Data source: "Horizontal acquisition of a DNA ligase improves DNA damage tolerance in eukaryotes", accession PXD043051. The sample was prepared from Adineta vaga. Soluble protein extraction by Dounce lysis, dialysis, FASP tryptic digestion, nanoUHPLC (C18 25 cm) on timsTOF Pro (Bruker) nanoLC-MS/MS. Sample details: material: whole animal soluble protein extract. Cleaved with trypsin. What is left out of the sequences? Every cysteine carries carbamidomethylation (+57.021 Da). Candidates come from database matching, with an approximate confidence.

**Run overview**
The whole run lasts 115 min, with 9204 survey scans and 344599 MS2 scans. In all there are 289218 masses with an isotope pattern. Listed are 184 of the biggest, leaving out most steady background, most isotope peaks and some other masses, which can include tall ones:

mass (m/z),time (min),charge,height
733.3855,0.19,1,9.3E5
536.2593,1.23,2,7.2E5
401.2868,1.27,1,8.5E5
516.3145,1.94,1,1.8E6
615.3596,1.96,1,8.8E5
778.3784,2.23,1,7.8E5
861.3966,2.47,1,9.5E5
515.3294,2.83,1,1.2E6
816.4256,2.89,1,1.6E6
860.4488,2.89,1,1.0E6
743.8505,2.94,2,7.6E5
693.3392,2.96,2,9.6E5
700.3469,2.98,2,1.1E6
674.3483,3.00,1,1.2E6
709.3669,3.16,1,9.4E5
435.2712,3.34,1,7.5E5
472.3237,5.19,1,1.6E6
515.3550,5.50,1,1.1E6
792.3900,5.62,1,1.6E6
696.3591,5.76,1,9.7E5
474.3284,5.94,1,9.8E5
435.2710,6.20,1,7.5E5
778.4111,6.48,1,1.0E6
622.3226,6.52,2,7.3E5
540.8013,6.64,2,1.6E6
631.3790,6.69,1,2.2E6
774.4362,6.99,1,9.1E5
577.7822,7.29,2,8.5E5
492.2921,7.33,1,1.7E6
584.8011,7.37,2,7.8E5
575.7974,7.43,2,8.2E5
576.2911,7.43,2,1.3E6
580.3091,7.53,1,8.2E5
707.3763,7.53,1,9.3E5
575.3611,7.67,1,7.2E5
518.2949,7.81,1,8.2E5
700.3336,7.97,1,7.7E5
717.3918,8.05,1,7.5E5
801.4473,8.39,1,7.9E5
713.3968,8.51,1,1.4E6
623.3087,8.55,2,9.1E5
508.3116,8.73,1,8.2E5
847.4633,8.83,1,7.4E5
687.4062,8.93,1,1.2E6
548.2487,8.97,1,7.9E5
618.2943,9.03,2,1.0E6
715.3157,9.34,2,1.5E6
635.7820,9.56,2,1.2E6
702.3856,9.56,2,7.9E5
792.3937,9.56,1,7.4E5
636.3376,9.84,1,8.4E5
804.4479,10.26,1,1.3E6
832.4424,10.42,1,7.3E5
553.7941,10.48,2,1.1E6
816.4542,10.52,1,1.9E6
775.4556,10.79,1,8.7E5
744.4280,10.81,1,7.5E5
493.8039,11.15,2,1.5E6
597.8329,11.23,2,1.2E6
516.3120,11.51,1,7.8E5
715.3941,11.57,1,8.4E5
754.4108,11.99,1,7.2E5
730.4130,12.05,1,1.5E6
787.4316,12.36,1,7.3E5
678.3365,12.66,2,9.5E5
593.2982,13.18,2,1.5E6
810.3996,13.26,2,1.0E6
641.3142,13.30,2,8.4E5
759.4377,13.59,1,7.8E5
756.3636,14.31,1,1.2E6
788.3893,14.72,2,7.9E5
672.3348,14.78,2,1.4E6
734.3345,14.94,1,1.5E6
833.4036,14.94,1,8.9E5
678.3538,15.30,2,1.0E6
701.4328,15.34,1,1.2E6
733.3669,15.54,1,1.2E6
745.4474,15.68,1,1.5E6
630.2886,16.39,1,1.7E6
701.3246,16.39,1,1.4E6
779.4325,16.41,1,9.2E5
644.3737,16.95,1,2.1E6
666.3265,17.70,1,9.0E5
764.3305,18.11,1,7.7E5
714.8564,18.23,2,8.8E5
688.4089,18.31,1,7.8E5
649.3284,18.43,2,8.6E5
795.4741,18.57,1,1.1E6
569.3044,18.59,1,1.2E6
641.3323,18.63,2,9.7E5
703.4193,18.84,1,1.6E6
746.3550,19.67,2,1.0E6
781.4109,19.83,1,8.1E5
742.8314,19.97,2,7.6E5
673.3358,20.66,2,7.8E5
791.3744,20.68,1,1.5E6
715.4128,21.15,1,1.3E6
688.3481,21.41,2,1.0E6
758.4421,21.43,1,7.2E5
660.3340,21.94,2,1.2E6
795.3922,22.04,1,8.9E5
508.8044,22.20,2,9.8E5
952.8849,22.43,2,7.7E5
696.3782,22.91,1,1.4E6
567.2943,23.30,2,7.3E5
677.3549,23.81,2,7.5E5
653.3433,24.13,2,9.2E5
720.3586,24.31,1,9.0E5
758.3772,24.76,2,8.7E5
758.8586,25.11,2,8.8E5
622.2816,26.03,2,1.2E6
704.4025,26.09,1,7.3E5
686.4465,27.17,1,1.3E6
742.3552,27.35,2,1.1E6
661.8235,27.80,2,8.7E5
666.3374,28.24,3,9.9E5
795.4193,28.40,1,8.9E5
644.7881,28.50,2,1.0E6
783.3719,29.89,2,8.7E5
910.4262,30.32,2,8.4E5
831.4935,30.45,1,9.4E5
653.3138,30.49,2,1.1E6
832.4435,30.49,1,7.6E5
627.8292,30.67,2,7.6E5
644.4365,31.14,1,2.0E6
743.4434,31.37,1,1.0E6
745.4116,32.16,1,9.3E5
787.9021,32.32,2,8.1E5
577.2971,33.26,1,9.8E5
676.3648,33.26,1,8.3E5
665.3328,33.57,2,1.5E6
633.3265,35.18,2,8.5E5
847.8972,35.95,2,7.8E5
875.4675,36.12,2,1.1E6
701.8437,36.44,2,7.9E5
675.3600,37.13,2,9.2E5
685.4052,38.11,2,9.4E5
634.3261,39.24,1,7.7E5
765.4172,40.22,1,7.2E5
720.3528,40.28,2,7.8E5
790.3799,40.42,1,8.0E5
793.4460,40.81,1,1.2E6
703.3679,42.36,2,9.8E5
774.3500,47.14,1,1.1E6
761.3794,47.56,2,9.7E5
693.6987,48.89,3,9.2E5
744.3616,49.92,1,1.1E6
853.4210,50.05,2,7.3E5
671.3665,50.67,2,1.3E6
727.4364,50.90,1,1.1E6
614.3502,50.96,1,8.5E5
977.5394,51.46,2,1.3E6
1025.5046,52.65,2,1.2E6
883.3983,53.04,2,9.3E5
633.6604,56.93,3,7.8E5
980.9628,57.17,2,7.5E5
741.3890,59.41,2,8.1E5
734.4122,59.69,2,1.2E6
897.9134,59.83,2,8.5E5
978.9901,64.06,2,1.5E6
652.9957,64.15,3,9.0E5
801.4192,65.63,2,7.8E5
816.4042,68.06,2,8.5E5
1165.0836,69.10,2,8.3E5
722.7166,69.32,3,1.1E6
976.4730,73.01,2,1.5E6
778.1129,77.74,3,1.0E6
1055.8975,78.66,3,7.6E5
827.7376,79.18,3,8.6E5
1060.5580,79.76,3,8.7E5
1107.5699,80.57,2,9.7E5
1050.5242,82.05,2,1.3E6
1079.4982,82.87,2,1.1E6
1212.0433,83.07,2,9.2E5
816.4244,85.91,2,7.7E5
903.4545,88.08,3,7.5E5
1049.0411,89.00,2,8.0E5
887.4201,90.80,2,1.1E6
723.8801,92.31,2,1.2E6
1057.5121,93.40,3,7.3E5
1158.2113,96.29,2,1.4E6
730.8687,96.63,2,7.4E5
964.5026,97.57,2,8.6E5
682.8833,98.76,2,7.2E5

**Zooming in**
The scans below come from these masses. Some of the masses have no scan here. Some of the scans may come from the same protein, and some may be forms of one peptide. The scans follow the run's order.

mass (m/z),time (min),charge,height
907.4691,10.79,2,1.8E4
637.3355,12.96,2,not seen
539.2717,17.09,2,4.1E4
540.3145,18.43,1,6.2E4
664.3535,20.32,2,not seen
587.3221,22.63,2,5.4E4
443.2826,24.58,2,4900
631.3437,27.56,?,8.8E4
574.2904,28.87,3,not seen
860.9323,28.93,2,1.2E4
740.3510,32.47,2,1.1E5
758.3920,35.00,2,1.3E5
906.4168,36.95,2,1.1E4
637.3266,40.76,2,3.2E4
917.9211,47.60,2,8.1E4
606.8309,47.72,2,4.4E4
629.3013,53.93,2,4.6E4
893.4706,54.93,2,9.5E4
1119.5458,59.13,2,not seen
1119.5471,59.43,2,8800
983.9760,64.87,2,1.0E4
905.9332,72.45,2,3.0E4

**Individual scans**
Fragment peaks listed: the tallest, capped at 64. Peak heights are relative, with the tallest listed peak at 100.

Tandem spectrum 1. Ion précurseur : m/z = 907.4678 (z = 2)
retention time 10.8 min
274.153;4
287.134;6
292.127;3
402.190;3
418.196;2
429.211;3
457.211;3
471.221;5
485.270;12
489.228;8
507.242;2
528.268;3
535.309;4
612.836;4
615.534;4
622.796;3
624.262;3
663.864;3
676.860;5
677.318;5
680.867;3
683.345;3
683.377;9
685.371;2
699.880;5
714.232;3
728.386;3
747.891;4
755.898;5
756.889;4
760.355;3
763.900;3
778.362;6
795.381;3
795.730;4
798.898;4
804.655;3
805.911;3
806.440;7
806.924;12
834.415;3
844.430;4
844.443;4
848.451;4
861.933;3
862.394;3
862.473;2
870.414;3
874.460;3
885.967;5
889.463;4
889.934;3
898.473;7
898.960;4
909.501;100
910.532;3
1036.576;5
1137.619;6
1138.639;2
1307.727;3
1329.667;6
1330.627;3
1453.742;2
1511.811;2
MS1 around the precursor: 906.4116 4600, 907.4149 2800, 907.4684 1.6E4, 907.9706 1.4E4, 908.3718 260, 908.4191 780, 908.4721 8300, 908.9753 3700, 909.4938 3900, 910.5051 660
Proposed peptide: TTTGGATSTQPKPTPPSGK - 99%
From: Signal recognition particle subunit SRP72 (EDS130_LOCUS15014, A0A814H1L2, Adineta ricciae)
Matched peaks:
* 287.134 = TGGA internal
* 418.196 = b5
* 471.221 = b6-H2O
* 485.270 = y5
* 489.228 = b6
* 612.836 = y12^2
* 677.318 = b8
* 683.377 = y7
* 755.898 = y16^2
* 760.355 = b9-H2O
* 778.362 = b9
* 805.911 = b17^2
* 834.415 = b18^2
* 898.473 = precursor-H2O^2
* 898.960 = precursor-NH3^2
* 1036.576 = y10
* 1137.619 = y11
* 1329.667 = b14
* 1453.742 = y15

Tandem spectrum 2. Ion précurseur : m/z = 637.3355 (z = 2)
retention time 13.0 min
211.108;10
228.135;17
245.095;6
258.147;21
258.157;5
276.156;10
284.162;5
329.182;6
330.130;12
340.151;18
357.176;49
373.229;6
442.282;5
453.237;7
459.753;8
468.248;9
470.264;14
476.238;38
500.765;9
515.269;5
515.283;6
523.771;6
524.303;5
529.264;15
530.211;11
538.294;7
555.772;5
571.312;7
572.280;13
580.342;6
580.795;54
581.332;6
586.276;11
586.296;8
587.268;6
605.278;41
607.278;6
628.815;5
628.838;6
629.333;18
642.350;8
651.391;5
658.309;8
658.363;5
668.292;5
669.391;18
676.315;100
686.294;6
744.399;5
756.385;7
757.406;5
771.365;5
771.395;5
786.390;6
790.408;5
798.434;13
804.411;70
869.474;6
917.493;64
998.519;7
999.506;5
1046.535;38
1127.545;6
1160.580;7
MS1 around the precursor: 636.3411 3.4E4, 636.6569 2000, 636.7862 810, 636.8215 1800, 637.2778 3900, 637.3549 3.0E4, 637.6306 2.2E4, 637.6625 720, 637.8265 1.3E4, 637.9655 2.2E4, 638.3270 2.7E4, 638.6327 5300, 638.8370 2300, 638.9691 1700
Proposed peptide: LNELKAEAEEK - 99%
From: Coiled-coil domain-containing protein 151 (EDS130_LOCUS13410, A0A814A8K1, Adineta ricciae)
Matched peaks:
* 211.108 = b2-NH3
* 228.135 = b2
* 258.147 = y2-H2O
* 276.156 = y2
* 329.182 = a3
* 330.130 = EAE internal
* 340.151 = b3-NH3
* 357.176 = b3
* 453.237 = b4-NH3
* 470.264 = b4
* 476.238 = y4
* 523.771 = y9^2
* 555.772 = b10-NH3^2
* 572.280 = y10-NH3^2
* 580.342 = b5-H2O
* 580.795 = y10^2
* 581.332 = b5-NH3
* 587.268 = y5-H2O
* 605.278 = y5
* 628.815 = precursor-NH3^2
* 651.391 = b6-H2O
* 658.309 = y6-H2O
* 669.391 = b6
* 676.315 = y6
* 786.390 = y7-H2O
* 798.434 = b7
* 804.411 = y7
* 869.474 = b8
* 917.493 = y8
* 998.519 = b9
* 1046.535 = y9
* 1127.545 = b10
* 1160.580 = y10

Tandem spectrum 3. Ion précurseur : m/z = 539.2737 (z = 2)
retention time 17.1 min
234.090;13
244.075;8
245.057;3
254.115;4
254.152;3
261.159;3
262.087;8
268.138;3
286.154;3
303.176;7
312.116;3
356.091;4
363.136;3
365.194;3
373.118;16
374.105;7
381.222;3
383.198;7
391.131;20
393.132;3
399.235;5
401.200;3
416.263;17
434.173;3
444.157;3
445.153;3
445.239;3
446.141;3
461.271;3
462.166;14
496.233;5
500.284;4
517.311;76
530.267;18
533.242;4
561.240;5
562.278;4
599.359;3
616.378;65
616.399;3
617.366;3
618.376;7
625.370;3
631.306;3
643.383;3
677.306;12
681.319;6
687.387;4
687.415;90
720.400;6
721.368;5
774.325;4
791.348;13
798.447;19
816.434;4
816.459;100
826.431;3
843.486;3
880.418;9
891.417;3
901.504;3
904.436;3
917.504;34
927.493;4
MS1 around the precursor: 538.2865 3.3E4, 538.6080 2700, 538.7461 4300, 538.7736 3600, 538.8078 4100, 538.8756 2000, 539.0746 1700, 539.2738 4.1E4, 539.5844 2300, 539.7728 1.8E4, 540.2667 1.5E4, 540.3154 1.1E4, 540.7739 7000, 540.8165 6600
Proposed peptide: CTEAVTIQR - 99%
From: Coiled-coil domain-containing protein 151 (EDS130_LOCUS13410, A0A814A8K1, Adineta ricciae)
Matched peaks:
* 234.090 = a2
* 244.075 = b2-H2O
* 262.087 = b2
* 286.154 = y2-NH3
* 303.176 = y2
* 363.136 = a3
* 373.118 = b3-H2O
* 391.131 = b3
* 399.235 = y3-NH3
* 416.263 = y3
* 434.173 = a4
* 444.157 = b4-H2O
* 462.166 = b4
* 500.284 = y4-NH3
* 517.311 = y4
* 530.267 = precursor-H2O^2
* 533.242 = a5
* 561.240 = b5
* 599.359 = y5-NH3
* 616.378 = y5
* 687.415 = y6
* 798.447 = y7-H2O
* 816.459 = y7
* 917.504 = y8

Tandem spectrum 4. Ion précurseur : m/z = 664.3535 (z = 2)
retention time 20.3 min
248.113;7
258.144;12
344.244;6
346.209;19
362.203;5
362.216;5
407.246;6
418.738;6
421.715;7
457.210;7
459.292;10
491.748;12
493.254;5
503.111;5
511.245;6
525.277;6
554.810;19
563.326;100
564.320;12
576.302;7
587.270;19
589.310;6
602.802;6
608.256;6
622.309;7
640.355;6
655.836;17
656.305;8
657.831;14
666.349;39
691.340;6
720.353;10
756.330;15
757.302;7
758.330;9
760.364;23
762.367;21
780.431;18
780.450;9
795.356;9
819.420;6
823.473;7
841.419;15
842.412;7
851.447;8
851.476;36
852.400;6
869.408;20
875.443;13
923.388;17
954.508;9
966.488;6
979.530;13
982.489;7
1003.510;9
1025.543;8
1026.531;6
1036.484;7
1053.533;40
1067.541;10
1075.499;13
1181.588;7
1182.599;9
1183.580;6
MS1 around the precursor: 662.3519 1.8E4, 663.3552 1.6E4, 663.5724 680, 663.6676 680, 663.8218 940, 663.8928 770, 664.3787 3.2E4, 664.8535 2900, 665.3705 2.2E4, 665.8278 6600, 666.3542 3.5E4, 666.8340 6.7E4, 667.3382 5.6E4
Proposed peptide: SDPDRANLLAQK - 98%
From: Signal recognition particle subunit SRP72 (EDS130_LOCUS15014, A0A814H1L2, Adineta ricciae)
Matched peaks:
* 258.144 = y2-NH3
* 346.209 = y3
* 459.292 = y4
* 491.748 = b9^2
* 554.810 = y10-NH3^2
* 563.326 = y10^2
* 655.836 = precursor-NH3^2
* 756.330 = b7
* 841.419 = a8
* 869.408 = b8
* 982.489 = b9
* 1025.543 = a10
* 1053.533 = b10
* 1181.588 = b11
* 1182.599 = b11 M+1

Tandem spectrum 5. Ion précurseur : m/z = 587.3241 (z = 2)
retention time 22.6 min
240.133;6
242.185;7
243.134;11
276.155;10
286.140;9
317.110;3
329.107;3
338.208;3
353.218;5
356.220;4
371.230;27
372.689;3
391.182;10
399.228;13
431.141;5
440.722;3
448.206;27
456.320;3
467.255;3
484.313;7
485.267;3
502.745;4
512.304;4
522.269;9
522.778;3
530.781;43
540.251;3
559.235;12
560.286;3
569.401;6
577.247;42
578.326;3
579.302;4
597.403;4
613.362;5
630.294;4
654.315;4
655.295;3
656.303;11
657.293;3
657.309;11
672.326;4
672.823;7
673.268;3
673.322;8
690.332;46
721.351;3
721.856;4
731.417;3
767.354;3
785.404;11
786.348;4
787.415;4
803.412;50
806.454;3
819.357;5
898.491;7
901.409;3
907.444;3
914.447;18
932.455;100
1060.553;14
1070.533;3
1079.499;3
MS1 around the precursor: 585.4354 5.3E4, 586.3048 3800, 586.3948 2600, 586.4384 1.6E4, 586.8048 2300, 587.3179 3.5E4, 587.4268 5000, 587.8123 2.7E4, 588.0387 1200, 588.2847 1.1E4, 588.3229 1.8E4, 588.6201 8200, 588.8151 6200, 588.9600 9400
Proposed peptide: LKELLEGDEK - 99%
From: Coiled-coil domain-containing protein 151 (EDS130_LOCUS13410, A0A814A8K1, Adineta ricciae)
Matched peaks:
* 242.185 = b2
* 243.134 = EL internal
* 276.155 = y2
* 338.208 = ELL-H2O internal
* 353.218 = b3-H2O
* 356.220 = ELL internal
* 371.230 = b3
* 391.182 = y3
* 431.141 = EGDE internal
* 448.206 = y4
* 456.320 = a4
* 484.313 = b4
* 522.269 = y9-NH3^2
* 530.781 = y9^2
* 559.235 = y5-H2O
* 569.401 = a5
* 577.247 = y5
* 578.326 = precursor-H2O^2
* 597.403 = b5
* 672.326 = y6-H2O
* 690.332 = y6
* 785.404 = y7-H2O
* 803.412 = y7
* 898.491 = b8
* 914.447 = y8-H2O
* 932.455 = y8
* 1060.553 = y9

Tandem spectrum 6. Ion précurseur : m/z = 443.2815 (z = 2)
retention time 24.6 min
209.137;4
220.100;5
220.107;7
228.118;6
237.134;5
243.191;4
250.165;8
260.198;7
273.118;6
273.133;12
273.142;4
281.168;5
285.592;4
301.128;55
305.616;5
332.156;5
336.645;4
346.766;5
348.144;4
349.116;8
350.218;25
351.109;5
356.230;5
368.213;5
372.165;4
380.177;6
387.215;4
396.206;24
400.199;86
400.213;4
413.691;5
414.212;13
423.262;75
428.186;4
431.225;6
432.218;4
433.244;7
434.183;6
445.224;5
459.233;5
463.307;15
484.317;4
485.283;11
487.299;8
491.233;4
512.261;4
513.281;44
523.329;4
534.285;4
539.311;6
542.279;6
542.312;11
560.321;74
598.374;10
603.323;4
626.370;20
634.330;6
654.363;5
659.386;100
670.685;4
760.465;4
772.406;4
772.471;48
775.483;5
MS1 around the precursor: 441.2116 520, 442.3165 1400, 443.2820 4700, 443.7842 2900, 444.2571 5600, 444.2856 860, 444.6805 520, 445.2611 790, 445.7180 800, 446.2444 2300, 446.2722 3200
Proposed peptide: LIVHYLK - 85%; alternatively anything else - 15%
From: Signal recognition particle subunit SRP72 (EDS130_LOCUS15014, A0A814H1L2, Adineta ricciae)
Matched peaks:
* 260.198 = y2
* 350.218 = IVH internal
* 400.199 = VHY internal
* 414.212 = HYL internal
* 423.262 = y3
* 463.307 = b4
* 513.281 = IVHY internal
* 542.312 = y4-H2O
* 560.321 = y4
* 598.374 = a5
* 626.370 = b5
* 659.386 = y5
* 772.471 = y6

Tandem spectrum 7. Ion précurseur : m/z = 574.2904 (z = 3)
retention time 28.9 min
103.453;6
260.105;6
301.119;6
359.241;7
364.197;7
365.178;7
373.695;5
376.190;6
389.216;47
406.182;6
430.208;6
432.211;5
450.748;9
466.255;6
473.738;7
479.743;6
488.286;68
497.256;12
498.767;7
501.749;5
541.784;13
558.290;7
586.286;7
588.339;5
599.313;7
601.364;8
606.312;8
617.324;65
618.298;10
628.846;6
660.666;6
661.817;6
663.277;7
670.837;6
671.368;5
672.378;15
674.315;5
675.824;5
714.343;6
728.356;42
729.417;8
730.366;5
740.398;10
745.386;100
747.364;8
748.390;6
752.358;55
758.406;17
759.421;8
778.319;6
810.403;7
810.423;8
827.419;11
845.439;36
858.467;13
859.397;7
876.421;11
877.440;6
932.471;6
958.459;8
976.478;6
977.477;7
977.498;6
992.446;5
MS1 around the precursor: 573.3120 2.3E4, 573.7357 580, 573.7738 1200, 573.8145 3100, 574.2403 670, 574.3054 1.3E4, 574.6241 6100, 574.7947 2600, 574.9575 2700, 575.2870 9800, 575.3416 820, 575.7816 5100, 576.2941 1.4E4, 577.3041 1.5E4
Proposed peptide: IKEATGASSMQEVVDR - 99%
From: a variant or close relative of Coiled-coil domain-containing protein 151 (EDS130_LOCUS13410, A0A814A8K1, Adineta ricciae)
Matched peaks:
* 260.105 = MQ internal
* 364.197 = y6-H2O^2
* 389.216 = y3
* 430.208 = y7-NH3^2
* 479.743 = b10-H2O^2
* 488.286 = y4
* 599.313 = y5-H2O
* 617.324 = y5
* 671.368 = b7
* 675.824 = y13^2
* 728.356 = y6-NH3
* 740.398 = b8-H2O
* 745.386 = y6
* 758.406 = b8
* 827.419 = b9-H2O
* 845.439 = b9
* 859.397 = y7-NH3
* 876.421 = y7
* 958.459 = b10-H2O
* 976.478 = b10

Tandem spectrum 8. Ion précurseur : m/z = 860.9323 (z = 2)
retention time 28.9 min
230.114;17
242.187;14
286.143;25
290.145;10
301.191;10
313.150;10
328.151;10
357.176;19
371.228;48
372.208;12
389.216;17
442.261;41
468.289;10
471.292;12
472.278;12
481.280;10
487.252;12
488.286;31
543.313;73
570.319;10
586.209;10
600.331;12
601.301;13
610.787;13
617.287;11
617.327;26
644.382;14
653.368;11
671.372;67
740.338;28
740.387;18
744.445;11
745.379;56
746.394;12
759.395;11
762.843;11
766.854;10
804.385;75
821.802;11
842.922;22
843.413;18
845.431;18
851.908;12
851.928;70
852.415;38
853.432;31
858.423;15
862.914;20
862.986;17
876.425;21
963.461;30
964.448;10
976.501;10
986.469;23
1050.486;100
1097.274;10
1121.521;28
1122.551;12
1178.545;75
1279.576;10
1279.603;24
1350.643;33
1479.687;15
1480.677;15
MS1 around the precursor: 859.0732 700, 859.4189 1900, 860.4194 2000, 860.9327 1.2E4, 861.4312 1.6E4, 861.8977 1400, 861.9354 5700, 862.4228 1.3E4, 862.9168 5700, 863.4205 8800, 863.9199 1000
Same neutral mass as scan 7, at another charge and at about the same time. Shared peaks include that scan's b7, b9, y3, y4, y5, y6 and y7.
Proposed peptide: IKEATGASSMQEVVDR - 99%
From: a variant or close relative of Coiled-coil domain-containing protein 151 (EDS130_LOCUS13410, A0A814A8K1, Adineta ricciae)
Matched peaks:
* 230.114 = ATG internal
* 242.187 = b2
* 290.145 = y2
* 357.176 = QEV internal
* 371.228 = b3
* 389.216 = y3
* 442.261 = b4
* 488.286 = y4
* 543.313 = b5
* 600.331 = b6
* 617.287 = b12^2
* 617.327 = y5
* 653.368 = b7-H2O
* 671.372 = b7
* 740.338 = y14^2
* 740.387 = b8-H2O
* 745.379 = y6
* 804.385 = y15^2
* 845.431 = b9
* 851.928 = precursor-H2O^2
* 852.415 = precursor-NH3^2
* 858.423 = y7-H2O
* 876.425 = y7
* 963.461 = y8
* 1050.486 = y9
* 1121.521 = y10
* 1178.545 = y11
* 1279.603 = y12
* 1350.643 = y13
* 1479.687 = y14

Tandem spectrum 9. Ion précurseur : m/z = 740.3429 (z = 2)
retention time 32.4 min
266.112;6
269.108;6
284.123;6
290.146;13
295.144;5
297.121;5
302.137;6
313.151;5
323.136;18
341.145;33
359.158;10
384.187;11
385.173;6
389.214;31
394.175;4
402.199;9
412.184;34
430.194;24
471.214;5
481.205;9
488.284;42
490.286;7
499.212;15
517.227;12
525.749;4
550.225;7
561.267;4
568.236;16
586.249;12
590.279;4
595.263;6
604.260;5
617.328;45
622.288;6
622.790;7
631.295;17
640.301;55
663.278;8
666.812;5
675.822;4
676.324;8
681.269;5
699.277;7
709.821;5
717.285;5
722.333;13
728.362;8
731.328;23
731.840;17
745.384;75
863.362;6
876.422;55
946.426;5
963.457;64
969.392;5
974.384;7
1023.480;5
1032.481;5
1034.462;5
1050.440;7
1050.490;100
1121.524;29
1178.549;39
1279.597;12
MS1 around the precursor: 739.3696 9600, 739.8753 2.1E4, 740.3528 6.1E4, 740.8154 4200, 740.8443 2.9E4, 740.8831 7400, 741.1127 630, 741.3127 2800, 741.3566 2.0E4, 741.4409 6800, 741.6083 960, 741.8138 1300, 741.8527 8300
Relative to scan 7, this peptide measures about 241.18 Da lighter. Recurring here: that scan's y3, y4, y5, y6, y7 and y13^2. Moved by the same mass: scan 7's b7 to 430.194 (b5 here), b8 to 517.227 (b6 here), b9 to 604.260 (b7 here).
Proposed peptide: EATGASSMQEVVDR - 99%
From: a variant or close relative of Coiled-coil domain-containing protein 151 (EDS130_LOCUS13410, A0A814A8K1, Adineta ricciae)
Matched peaks:
* 284.123 = b3-H2O
* 290.146 = y2
* 302.137 = b3
* 341.145 = b4-H2O
* 359.158 = b4
* 389.214 = y3
* 402.199 = a5
* 412.184 = b5-H2O
* 430.194 = b5
* 488.284 = y4
* 499.212 = b6-H2O
* 517.227 = b6
* 525.749 = y9^2
* 561.267 = y10^2
* 586.249 = b7-H2O
* 604.260 = b7
* 617.328 = y5
* 631.295 = y12-H2O^2
* 640.301 = y12^2
* 666.812 = y13-H2O^2
* 675.822 = y13^2
* 717.285 = b8-H2O
* 728.362 = y6-NH3
* 745.384 = y6
* 863.362 = b9
* 876.422 = y7
* 946.426 = y8-NH3
* 963.457 = y8
* 974.384 = b10-H2O
* 1032.481 = y9-H2O
* 1050.490 = y9
* 1121.524 = y10
* 1178.549 = y11
* 1279.597 = y12

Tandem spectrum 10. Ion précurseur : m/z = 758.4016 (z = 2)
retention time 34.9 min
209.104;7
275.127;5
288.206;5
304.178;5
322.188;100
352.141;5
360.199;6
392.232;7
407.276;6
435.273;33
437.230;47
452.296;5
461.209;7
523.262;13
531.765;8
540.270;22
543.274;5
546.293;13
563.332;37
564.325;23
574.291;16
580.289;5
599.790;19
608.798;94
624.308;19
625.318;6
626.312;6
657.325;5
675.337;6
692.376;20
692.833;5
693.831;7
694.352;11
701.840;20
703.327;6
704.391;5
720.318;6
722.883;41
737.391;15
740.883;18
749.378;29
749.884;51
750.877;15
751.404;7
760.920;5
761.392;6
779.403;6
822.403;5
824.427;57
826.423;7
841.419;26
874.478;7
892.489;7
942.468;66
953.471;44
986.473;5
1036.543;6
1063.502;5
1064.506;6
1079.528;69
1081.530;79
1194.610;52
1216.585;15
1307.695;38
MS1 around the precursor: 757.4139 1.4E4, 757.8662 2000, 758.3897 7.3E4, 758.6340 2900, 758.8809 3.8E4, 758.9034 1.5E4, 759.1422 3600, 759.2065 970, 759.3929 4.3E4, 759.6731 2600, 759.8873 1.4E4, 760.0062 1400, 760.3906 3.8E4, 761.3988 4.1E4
Proposed peptide: AHLIQESLTYANR - 99%
From: Coiled-coil domain-containing protein 151 (EDS130_LOCUS13410, A0A814A8K1, Adineta ricciae)
Matched peaks:
* 209.104 = b2
* 304.178 = b3-H2O
* 322.188 = b3
* 360.199 = y3
* 407.276 = a4
* 435.273 = b4
* 523.262 = y4
* 563.332 = b5
* 624.308 = y5
* 692.376 = b6
* 722.883 = y12^2
* 737.391 = y6
* 749.884 = precursor-NH3^2
* 761.392 = b7-H2O
* 779.403 = b7
* 824.427 = y7
* 874.478 = b8-H2O
* 892.489 = b8
* 953.471 = y8
* 1064.506 = y9-NH3
* 1081.530 = y9
* 1194.610 = y10
* 1307.695 = y11

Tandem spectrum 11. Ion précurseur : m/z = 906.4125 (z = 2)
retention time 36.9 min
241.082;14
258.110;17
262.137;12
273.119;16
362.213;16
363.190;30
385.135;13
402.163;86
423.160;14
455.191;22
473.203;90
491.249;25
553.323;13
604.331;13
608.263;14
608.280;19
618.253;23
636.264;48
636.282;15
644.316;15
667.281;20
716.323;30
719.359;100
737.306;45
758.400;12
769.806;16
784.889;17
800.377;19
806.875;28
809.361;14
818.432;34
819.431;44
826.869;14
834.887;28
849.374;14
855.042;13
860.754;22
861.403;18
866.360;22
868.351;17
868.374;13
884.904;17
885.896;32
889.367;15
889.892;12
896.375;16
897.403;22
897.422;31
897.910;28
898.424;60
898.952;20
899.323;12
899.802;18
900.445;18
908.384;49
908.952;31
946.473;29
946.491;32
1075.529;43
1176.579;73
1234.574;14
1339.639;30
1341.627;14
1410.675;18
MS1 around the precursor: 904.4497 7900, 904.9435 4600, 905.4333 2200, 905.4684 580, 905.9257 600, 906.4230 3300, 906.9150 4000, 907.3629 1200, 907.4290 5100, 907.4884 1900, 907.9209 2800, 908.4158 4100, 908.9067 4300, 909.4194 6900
Proposed peptide: GSQEAYTEQVDLQTDK - 99%
From: Coiled-coil domain-containing protein 151 (EDS130_LOCUS13410, A0A814A8K1, Adineta ricciae)
Matched peaks:
* 258.110 = QE internal
* 262.137 = y2
* 273.119 = b3
* 363.190 = y3
* 385.135 = b4-NH3
* 402.163 = b4
* 455.191 = b5-H2O
* 473.203 = b5
* 491.249 = y4
* 604.331 = y5
* 618.253 = b6-H2O
* 636.264 = b6
* 719.359 = y6
* 737.306 = b7
* 818.432 = y7
* 866.360 = b8
* 897.422 = precursor-H2O^2
* 897.910 = precursor-NH3^2
* 946.491 = y8
* 1075.529 = y9
* 1176.579 = y10
* 1339.639 = y11
* 1410.675 = y12

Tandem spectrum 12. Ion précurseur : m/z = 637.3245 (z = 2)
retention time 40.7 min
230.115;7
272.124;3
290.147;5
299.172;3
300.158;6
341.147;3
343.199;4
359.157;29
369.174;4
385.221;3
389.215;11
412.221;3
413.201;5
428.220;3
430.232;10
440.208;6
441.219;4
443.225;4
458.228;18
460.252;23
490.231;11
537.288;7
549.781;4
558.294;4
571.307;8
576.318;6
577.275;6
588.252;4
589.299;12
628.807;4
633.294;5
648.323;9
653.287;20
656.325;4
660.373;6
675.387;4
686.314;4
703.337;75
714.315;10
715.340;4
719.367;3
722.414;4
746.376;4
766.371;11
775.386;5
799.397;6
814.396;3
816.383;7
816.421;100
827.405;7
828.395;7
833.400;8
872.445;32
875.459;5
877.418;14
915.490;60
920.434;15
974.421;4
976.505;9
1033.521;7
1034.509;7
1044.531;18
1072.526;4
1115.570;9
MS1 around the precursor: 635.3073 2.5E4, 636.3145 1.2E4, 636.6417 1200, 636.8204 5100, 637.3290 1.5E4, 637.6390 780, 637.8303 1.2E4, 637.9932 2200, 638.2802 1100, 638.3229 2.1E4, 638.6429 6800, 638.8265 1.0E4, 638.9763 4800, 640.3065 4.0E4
Proposed peptide: SAAT[Formyl]VLNEAVDR - 90%
From: Signal recognition particle subunit SRP72 (EDS130_LOCUS15014, A0A814H1L2, Adineta ricciae)
Matched peaks:
* 230.115 = b3
* 272.124 = AAT[Formyl] internal
* 290.147 = y2
* 300.158 = AT[Formyl]V internal
* 341.147 = b4-H2O
* 359.157 = b4
* 389.215 = y3
* 430.232 = a5
* 443.225 = y4-NH3
* 458.228 = b5
* 460.252 = y4
* 549.781 = y10-NH3^2
* 558.294 = y10^2
* 571.307 = b6
* 589.299 = y5
* 628.807 = precursor-NH3^2
* 686.314 = y6-NH3
* 703.337 = y6
* 799.397 = y7-NH3
* 814.396 = b8
* 816.421 = y7
* 915.490 = y8
* 1044.531 = y9
* 1115.570 = y10

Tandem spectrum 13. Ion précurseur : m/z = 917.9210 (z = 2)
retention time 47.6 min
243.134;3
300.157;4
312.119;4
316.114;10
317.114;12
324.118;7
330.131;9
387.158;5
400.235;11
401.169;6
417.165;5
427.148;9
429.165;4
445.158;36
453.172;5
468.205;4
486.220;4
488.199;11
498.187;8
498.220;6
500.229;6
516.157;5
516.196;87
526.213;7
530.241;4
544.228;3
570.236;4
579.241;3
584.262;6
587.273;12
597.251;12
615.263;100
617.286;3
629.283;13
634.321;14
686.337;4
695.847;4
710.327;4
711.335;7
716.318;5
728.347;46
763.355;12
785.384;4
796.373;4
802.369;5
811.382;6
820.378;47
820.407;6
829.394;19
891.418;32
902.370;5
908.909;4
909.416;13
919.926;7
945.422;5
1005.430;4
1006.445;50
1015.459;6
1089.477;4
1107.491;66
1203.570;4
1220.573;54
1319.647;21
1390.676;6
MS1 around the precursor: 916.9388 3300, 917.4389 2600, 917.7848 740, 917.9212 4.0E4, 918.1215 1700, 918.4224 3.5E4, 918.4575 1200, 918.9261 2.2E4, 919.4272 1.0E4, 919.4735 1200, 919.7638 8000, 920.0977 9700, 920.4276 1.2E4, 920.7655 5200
Proposed peptide: DAEEAVLTDAGESETAAR - 99%
From: Coiled-coil domain-containing protein 151 (EDS130_LOCUS13410, A0A814A8K1, Adineta ricciae)
Matched peaks:
* 300.157 = EAV internal
* 312.119 = AEE-H2O internal
* 316.114 = b3
* 330.131 = AEE internal
* 400.235 = y4-H2O
* 401.169 = AEEA internal
* 417.165 = a4
* 427.148 = b4-H2O
* 445.158 = b4
* 488.199 = a5
* 498.187 = b5-H2O
* 516.196 = b5
* 597.251 = b6-H2O
* 615.263 = b6
* 617.286 = y6-NH3
* 634.321 = y6
* 695.847 = y14^2
* 728.347 = b7
* 763.355 = y7
* 802.369 = y8-H2O
* 811.382 = b8-H2O
* 820.378 = y8
* 829.394 = b8
* 891.418 = y9
* 908.909 = precursor-H2O^2
* 1006.445 = y10
* 1015.459 = b10
* 1089.477 = y11-H2O
* 1107.491 = y11
* 1220.573 = y12
* 1319.647 = y13
* 1390.676 = y14

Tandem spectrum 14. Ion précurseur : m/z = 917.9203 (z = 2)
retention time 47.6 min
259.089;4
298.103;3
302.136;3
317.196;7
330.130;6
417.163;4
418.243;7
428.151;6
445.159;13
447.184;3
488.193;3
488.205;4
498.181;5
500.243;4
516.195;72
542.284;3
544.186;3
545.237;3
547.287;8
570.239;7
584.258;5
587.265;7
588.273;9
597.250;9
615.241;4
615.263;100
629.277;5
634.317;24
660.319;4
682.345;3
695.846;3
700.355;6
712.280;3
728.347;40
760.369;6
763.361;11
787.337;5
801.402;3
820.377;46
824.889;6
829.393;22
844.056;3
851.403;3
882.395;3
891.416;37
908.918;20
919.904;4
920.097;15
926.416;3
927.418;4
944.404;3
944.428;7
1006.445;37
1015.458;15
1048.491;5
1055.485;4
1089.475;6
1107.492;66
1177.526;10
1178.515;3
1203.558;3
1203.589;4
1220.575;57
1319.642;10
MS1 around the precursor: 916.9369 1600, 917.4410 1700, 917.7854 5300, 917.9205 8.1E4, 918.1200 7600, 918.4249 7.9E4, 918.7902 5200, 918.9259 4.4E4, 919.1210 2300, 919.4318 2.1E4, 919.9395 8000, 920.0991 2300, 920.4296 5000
Same precursor as scan 13 and at about the same time. Recurring here: scan 13's y7, y8, y9, y10, y11, y12, y13 and y14^2.
Proposed peptide: DAEEAVLTDAGESETAAR - 99%
From: Coiled-coil domain-containing protein 151 (EDS130_LOCUS13410, A0A814A8K1, Adineta ricciae)
Matched peaks:
* 298.103 = b3-H2O
* 302.136 = ETA internal
* 317.196 = y3
* 330.130 = AEE internal
* 417.163 = a4
* 418.243 = y4
* 445.159 = b4
* 498.181 = b5-H2O
* 516.195 = b5
* 545.237 = y11-H2O^2
* 547.287 = y5
* 587.265 = a6
* 597.250 = b6-H2O
* 615.263 = b6
* 634.317 = y6
* 660.319 = y13^2
* 695.846 = y14^2
* 700.355 = a7
* 728.347 = b7
* 760.369 = y15^2
* 763.361 = y7
* 801.402 = a8
* 820.377 = y8
* 824.889 = y16^2
* 829.393 = b8
* 851.403 = y17-H2O^2
* 891.416 = y9
* 908.918 = precursor-H2O^2
* 926.416 = b9-H2O
* 944.428 = b9
* 1006.445 = y10
* 1015.458 = b10
* 1089.475 = y11-H2O
* 1107.492 = y11
* 1203.558 = y12-NH3
* 1220.575 = y12
* 1319.642 = y13

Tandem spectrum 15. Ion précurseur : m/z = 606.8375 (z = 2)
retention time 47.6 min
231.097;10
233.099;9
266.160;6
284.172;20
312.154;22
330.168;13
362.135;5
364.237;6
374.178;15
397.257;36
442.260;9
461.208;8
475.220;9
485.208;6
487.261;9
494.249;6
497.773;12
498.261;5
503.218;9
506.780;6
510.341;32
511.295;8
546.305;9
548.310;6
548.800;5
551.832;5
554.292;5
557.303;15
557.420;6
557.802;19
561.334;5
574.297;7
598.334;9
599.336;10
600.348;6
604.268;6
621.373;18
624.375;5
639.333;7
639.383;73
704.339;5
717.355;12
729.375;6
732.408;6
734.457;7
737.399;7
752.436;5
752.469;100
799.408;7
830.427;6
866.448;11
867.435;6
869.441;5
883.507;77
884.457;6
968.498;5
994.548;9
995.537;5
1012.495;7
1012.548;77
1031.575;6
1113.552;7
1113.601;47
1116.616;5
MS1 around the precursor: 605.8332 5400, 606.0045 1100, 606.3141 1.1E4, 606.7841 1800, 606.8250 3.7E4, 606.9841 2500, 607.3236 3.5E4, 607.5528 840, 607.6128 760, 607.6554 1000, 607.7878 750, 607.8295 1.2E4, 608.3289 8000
Proposed peptide: VTEMLEILHK - 99%
From: Signal recognition particle subunit SRP72 (EDS130_LOCUS15014, A0A814H1L2, Adineta ricciae)
Matched peaks:
* 231.097 = TE internal
* 266.160 = y2-H2O
* 284.172 = y2
* 312.154 = b3-H2O
* 330.168 = b3
* 364.237 = ILH internal
* 374.178 = EML internal
* 397.257 = y3
* 442.260 = y7^2
* 461.208 = b4
* 475.220 = TEML internal
* 487.261 = MLEI internal
* 497.773 = y8-H2O^2
* 498.261 = y8-NH3^2
* 503.218 = EMLE internal
* 506.780 = y8^2
* 510.341 = y4
* 557.303 = y9^2
* 557.802 = y9^2 M+1
* 574.297 = b5
* 621.373 = y5-H2O
* 639.383 = y5
* 734.457 = y6-H2O
* 752.469 = y6
* 883.507 = y7
* 994.548 = y8-H2O
* 995.537 = y8-NH3
* 1012.548 = y8
* 1113.601 = y9

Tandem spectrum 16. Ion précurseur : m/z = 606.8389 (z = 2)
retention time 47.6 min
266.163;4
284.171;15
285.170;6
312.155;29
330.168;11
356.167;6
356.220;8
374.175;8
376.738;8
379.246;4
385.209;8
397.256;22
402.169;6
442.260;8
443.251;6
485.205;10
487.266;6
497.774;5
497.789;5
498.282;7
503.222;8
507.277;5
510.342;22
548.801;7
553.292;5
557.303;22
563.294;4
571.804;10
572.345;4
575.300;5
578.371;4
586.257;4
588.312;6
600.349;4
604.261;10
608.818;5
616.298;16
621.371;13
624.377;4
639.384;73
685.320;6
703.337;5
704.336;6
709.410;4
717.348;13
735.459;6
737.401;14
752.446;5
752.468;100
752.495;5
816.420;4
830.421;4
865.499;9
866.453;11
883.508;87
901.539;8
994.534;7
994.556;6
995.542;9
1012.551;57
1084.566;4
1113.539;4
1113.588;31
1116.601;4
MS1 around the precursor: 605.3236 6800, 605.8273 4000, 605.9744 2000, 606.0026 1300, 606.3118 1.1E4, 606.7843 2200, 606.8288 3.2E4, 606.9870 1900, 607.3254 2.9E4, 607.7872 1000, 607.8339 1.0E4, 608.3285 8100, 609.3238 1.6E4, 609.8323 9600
Same precursor as scan 15 and at about the same time. Recurring here: scan 15's y3, y4, y5, y6, y7, y7^2, y8 and y9^2.
Proposed peptide: VTEMLEILHK - 99%
From: Signal recognition particle subunit SRP72 (EDS130_LOCUS15014, A0A814H1L2, Adineta ricciae)
Matched peaks:
* 266.163 = y2-H2O
* 284.171 = y2
* 312.155 = b3-H2O
* 330.168 = b3
* 356.167 = EML-H2O internal
* 356.220 = LEI internal
* 374.175 = EML internal
* 376.738 = y6^2
* 379.246 = y3-H2O
* 397.256 = y3
* 442.260 = y7^2
* 497.774 = y8-H2O^2
* 510.342 = y4
* 557.303 = y9^2
* 621.371 = y5-H2O
* 639.384 = y5
* 685.320 = b6-H2O
* 703.337 = b6
* 752.468 = y6
* 816.420 = b7
* 865.499 = y7-H2O
* 883.508 = y7
* 994.534 = y8-H2O
* 1012.551 = y8

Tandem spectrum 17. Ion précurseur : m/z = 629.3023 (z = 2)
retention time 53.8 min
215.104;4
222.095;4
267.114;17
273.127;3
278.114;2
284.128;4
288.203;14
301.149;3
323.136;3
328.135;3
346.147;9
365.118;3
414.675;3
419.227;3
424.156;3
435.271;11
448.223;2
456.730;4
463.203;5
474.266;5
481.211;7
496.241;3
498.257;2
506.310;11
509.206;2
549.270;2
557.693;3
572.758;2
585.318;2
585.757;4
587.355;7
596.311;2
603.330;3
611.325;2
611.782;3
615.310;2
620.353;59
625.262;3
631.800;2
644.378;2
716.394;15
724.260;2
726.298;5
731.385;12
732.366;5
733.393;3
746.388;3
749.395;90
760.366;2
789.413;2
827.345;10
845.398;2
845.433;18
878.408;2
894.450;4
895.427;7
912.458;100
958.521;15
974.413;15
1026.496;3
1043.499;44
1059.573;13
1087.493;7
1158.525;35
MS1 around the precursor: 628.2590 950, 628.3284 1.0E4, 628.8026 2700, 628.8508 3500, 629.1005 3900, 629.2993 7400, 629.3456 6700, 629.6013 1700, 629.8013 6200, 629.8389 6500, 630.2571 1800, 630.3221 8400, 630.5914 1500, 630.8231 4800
Proposed peptide: VDMYENAFIR - 99%
From: Coiled-coil domain-containing protein 151 (EDS130_LOCUS13410, A0A814A8K1, Adineta ricciae)
Matched peaks:
* 215.104 = b2
* 288.203 = y2
* 328.135 = b3-H2O
* 346.147 = b3
* 424.156 = MYE internal
* 435.271 = y3
* 448.223 = y7-NH3^2
* 456.730 = y7^2
* 481.211 = a4
* 506.310 = y4
* 509.206 = b4
* 603.330 = y5-NH3
* 620.353 = y5
* 731.385 = y6-H2O
* 732.366 = y6-NH3
* 749.395 = y6
* 894.450 = y7-H2O
* 895.427 = y7-NH3
* 912.458 = y7
* 1043.499 = y8
* 1158.525 = y9

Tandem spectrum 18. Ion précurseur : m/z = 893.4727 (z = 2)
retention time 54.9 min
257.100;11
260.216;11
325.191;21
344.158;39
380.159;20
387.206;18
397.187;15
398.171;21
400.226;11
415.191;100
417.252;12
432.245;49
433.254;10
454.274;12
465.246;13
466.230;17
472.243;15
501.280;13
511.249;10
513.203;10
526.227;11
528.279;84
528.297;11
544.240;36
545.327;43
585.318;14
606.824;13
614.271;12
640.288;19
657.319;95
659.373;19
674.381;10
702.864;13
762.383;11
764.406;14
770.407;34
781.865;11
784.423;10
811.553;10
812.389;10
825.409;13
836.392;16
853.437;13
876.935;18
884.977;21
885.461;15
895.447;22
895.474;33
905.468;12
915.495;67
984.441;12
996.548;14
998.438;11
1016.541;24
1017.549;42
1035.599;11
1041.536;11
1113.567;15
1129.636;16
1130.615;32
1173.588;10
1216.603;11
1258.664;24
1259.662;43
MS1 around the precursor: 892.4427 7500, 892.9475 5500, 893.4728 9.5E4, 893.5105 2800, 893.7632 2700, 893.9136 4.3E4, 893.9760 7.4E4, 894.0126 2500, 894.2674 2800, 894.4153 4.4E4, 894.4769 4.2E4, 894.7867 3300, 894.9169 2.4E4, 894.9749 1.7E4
Proposed peptide: SGQAAIELTNQQLGDLK - 99%
From: Coiled-coil domain-containing protein 151 (EDS130_LOCUS13410, A0A814A8K1, Adineta ricciae)
Matched peaks:
* 344.158 = b4
* 397.187 = b5-H2O
* 398.171 = b5-NH3
* 415.191 = b5
* 432.245 = y4
* 511.249 = b6-NH3
* 528.279 = b6
* 528.297 = y5-NH3
* 545.327 = y5
* 640.288 = b7-NH3
* 657.319 = b7
* 770.407 = b8
* 784.423 = y7-NH3
* 853.437 = b9-H2O
* 915.495 = y8
* 1016.541 = y9
* 1113.567 = b11
* 1129.636 = y10
* 1258.664 = y11

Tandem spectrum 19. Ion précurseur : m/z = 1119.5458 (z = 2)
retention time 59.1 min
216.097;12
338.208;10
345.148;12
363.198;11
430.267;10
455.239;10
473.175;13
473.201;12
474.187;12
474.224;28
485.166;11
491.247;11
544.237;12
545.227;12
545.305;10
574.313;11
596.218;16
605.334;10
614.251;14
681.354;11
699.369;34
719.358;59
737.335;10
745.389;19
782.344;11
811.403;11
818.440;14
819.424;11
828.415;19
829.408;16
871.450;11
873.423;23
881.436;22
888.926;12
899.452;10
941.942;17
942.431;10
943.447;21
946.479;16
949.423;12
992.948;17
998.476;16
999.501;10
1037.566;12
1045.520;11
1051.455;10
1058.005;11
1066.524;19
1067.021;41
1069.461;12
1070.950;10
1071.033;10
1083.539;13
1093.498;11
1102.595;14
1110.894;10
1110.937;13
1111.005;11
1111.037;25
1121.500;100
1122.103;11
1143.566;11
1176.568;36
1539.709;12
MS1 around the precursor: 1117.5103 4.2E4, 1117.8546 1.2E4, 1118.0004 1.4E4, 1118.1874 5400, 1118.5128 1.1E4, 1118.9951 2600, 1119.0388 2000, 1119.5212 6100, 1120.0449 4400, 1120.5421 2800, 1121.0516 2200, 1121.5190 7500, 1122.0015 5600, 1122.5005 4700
Proposed peptide: no confident match

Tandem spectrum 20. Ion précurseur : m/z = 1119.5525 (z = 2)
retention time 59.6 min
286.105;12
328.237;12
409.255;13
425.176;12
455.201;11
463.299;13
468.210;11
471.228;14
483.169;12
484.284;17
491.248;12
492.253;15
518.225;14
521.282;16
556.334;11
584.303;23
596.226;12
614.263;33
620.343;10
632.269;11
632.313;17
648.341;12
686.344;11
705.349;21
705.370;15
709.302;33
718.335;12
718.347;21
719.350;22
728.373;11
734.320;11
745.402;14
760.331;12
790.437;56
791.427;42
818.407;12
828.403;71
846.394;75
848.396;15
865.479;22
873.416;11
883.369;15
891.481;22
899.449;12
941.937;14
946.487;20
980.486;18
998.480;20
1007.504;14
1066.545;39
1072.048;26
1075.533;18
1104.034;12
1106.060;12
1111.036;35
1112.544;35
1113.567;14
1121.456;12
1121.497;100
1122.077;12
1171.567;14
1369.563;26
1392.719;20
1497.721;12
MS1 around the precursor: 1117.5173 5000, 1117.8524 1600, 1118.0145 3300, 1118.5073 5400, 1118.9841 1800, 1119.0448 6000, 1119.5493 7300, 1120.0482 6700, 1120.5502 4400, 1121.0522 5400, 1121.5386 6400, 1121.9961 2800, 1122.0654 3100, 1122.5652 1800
Proposed peptide: unknown

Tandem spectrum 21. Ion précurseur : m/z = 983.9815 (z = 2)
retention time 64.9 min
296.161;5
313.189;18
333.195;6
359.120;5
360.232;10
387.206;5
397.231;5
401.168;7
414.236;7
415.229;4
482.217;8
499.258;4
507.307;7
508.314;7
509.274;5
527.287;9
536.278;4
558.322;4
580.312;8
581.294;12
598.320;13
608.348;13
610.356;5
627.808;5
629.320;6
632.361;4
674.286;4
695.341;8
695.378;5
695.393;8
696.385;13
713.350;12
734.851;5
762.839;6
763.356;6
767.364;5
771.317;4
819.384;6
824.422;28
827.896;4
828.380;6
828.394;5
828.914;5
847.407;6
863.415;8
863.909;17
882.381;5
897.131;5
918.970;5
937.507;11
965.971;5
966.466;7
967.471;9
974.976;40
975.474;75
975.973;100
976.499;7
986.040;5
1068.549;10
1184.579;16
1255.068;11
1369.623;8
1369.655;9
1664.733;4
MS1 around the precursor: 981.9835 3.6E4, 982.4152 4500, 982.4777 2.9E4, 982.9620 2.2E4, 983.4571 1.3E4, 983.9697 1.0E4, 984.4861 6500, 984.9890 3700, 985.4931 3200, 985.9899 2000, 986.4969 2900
Proposed peptide: QLAEGVDADMLESTFGKR - 99%
From: Signal recognition particle subunit SRP72 (EDS130_LOCUS15014, A0A814H1L2, Adineta ricciae)
Matched peaks:
* 296.161 = b3-NH3
* 313.189 = b3
* 360.232 = y3
* 401.168 = EGVD internal
* 482.217 = b5-NH3
* 499.258 = b5
* 507.307 = y4
* 580.312 = b6-H2O
* 581.294 = b6-NH3
* 598.320 = b6
* 608.348 = y5
* 627.808 = y11^2
* 695.341 = b7-H2O
* 695.378 = y6
* 713.350 = b7
* 734.851 = y13^2
* 763.356 = y14^2
* 767.364 = b8-NH3
* 819.384 = y15-NH3^2
* 824.422 = y7
* 827.896 = y15^2
* 828.394 = y15^2 M+1
* 863.415 = y16^2
* 882.381 = b9-NH3
* 937.507 = y8
* 974.976 = precursor-H2O^2
* 975.474 = precursor-NH3^2
* 975.973 = precursor-NH3^2 M+1
* 1068.549 = y9
* 1369.655 = y12
* 1664.733 = b16

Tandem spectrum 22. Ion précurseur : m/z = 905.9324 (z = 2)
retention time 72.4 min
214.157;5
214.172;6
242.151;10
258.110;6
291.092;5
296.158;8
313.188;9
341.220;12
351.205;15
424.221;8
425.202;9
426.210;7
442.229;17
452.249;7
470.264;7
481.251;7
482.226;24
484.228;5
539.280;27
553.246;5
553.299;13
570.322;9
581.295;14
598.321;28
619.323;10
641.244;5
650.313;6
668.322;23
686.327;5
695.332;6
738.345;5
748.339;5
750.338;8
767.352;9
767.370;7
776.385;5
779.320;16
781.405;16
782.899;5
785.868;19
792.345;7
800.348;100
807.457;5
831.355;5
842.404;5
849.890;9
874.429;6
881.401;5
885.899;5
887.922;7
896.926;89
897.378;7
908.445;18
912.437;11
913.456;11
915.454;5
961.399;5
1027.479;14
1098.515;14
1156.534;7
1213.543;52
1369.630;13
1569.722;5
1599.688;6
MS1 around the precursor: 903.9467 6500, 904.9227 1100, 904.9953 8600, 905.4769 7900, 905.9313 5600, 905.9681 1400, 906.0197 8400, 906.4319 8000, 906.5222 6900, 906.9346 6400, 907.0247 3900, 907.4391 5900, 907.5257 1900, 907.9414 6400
Against scan 21, the neutral mass is about 156.10 Da lighter. Recurring here: scan 21's b3 and b6. Moved by the same mass: that scan's y4 to 351.205 (y3 here), y5 to 452.249 (y4 here), y6 to 539.280 (y5 here), y7 to 668.322 (y6 here), y8 to 781.405 (y7 here).
Proposed peptide: QLAEGVDADMLESTFGK - 99%
From: Signal recognition particle subunit SRP72 (EDS130_LOCUS15014, A0A814H1L2, Adineta ricciae)
Matched peaks:
* 214.157 = a2
* 242.151 = b2
* 258.110 = AEG internal
* 296.158 = b3-NH3
* 313.188 = b3
* 351.205 = y3
* 424.221 = b4-H2O
* 425.202 = b4-NH3
* 442.229 = b4
* 452.249 = y4
* 482.226 = b5-NH3
* 539.280 = y5
* 570.322 = a6
* 581.295 = b6-NH3
* 598.321 = b6
* 650.313 = y6-H2O
* 668.322 = y6
* 695.332 = b7-H2O
* 767.352 = b8-NH3
* 781.405 = y7
* 881.401 = b9-H2O
* 896.926 = precursor-H2O^2
* 912.437 = y8
* 1027.479 = y9
* 1098.515 = y10
* 1213.543 = y11
* 1369.630 = y13
* 1569.722 = y15

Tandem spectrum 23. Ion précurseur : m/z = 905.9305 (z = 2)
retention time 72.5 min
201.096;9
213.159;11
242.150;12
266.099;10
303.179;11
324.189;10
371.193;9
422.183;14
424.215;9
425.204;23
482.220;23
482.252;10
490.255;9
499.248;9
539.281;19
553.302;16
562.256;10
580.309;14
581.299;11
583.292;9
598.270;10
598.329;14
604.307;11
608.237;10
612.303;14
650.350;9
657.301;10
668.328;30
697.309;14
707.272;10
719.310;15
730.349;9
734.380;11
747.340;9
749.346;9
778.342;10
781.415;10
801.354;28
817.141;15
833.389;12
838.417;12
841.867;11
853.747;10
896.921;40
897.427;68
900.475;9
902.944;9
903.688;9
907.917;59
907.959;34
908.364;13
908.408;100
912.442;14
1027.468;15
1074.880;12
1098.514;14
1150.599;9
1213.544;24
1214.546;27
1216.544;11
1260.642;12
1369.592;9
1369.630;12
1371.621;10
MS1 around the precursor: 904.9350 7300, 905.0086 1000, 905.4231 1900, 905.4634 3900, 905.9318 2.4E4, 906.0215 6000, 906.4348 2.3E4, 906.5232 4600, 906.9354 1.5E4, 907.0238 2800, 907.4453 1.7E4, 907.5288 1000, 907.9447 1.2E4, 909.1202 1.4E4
Same precursor as scan 22 and at about the same time. Recurring here: that scan's y5, y6, y7, y8, y9, y10, y11 and y13.
Proposed peptide: QLAEGVDADMLESTFGK - 98%
From: Signal recognition particle subunit SRP72 (EDS130_LOCUS15014, A0A814H1L2, Adineta ricciae)
Matched peaks:
* 242.150 = b2
* 371.193 = LAEG internal
* 424.215 = b4-H2O
* 425.204 = b4-NH3
* 482.220 = b5-NH3
* 499.248 = b5
* 539.281 = y5
* 580.309 = b6-H2O
* 581.299 = b6-NH3
* 598.270 = y11-H2O^2
* 598.329 = b6
* 668.328 = y6
* 781.415 = y7
* 833.389 = y16-NH3^2
* 896.921 = precursor-H2O^2
* 897.427 = precursor-NH3^2
* 912.442 = y8
* 1027.468 = y9
* 1098.514 = y10
* 1213.544 = y11
* 1214.546 = y11 M+1
* 1369.630 = y13

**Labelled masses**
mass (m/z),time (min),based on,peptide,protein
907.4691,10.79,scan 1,TTTGGATSTQPKPTPPSGK,Signal recognition particle subunit SRP72 (A0A814H1L2)
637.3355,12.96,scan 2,LNELKAEAEEK,Coiled-coil domain-containing protein 151 (A0A814A8K1)
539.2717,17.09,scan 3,CTEAVTIQR,Coiled-coil domain-containing protein 151 (A0A814A8K1)
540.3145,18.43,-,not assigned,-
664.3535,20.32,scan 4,SDPDRANLLAQK,Signal recognition particle subunit SRP72 (A0A814H1L2)
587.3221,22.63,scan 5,LKELLEGDEK,Coiled-coil domain-containing protein 151 (A0A814A8K1)
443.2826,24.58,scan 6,LIVHYLK,Signal recognition particle subunit SRP72 (A0A814H1L2)
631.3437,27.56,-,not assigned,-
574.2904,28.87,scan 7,IKEATGASSMQEVVDR,a variant or close relative of Coiled-coil domain-containing protein 151 (A0A814A8K1)
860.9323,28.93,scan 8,IKEATGASSMQEVVDR,a variant or close relative of Coiled-coil domain-containing protein 151 (A0A814A8K1)
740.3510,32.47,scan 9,EATGASSMQEVVDR,a variant or close relative of Coiled-coil domain-containing protein 151 (A0A814A8K1)
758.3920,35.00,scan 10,AHLIQESLTYANR,Coiled-coil domain-containing protein 151 (A0A814A8K1)
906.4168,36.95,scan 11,GSQEAYTEQVDLQTDK,Coiled-coil domain-containing protein 151 (A0A814A8K1)
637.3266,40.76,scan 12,SAAT[Formyl]VLNEAVDR,Signal recognition particle subunit SRP72 (A0A814H1L2)
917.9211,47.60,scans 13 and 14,DAEEAVLTDAGESETAAR,Coiled-coil domain-containing protein 151 (A0A814A8K1)
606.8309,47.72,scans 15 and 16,VTEMLEILHK,Signal recognition particle subunit SRP72 (A0A814H1L2)
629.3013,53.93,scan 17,VDMYENAFIR,Coiled-coil domain-containing protein 151 (A0A814A8K1)
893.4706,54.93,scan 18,SGQAAIELTNQQLGDLK,Coiled-coil domain-containing protein 151 (A0A814A8K1)
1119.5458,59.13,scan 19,not assigned,-
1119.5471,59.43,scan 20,not assigned,-
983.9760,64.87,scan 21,QLAEGVDADMLESTFGKR,Signal recognition particle subunit SRP72 (A0A814H1L2)
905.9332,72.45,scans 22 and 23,QLAEGVDADMLESTFGK,Signal recognition particle subunit SRP72 (A0A814H1L2)

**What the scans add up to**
- Scans 1, 4, 6, 12, 15, 16, 21, 22 and 23: 7 peptides of Signal recognition particle subunit SRP72 (EDS130_LOCUS15014, A0A814H1L2, Adineta ricciae). These scans cover residues 431-442, 477-486, 498-516, 522-539 and 650-668 of its 678 residues.
- Scans 2, 3, 5, 7, 8, 9, 10, 11, 13, 14, 17 and 18: 10 peptides of Coiled-coil domain-containing protein 151 (EDS130_LOCUS13410, A0A814A8K1, Adineta ricciae) or of its close relatives.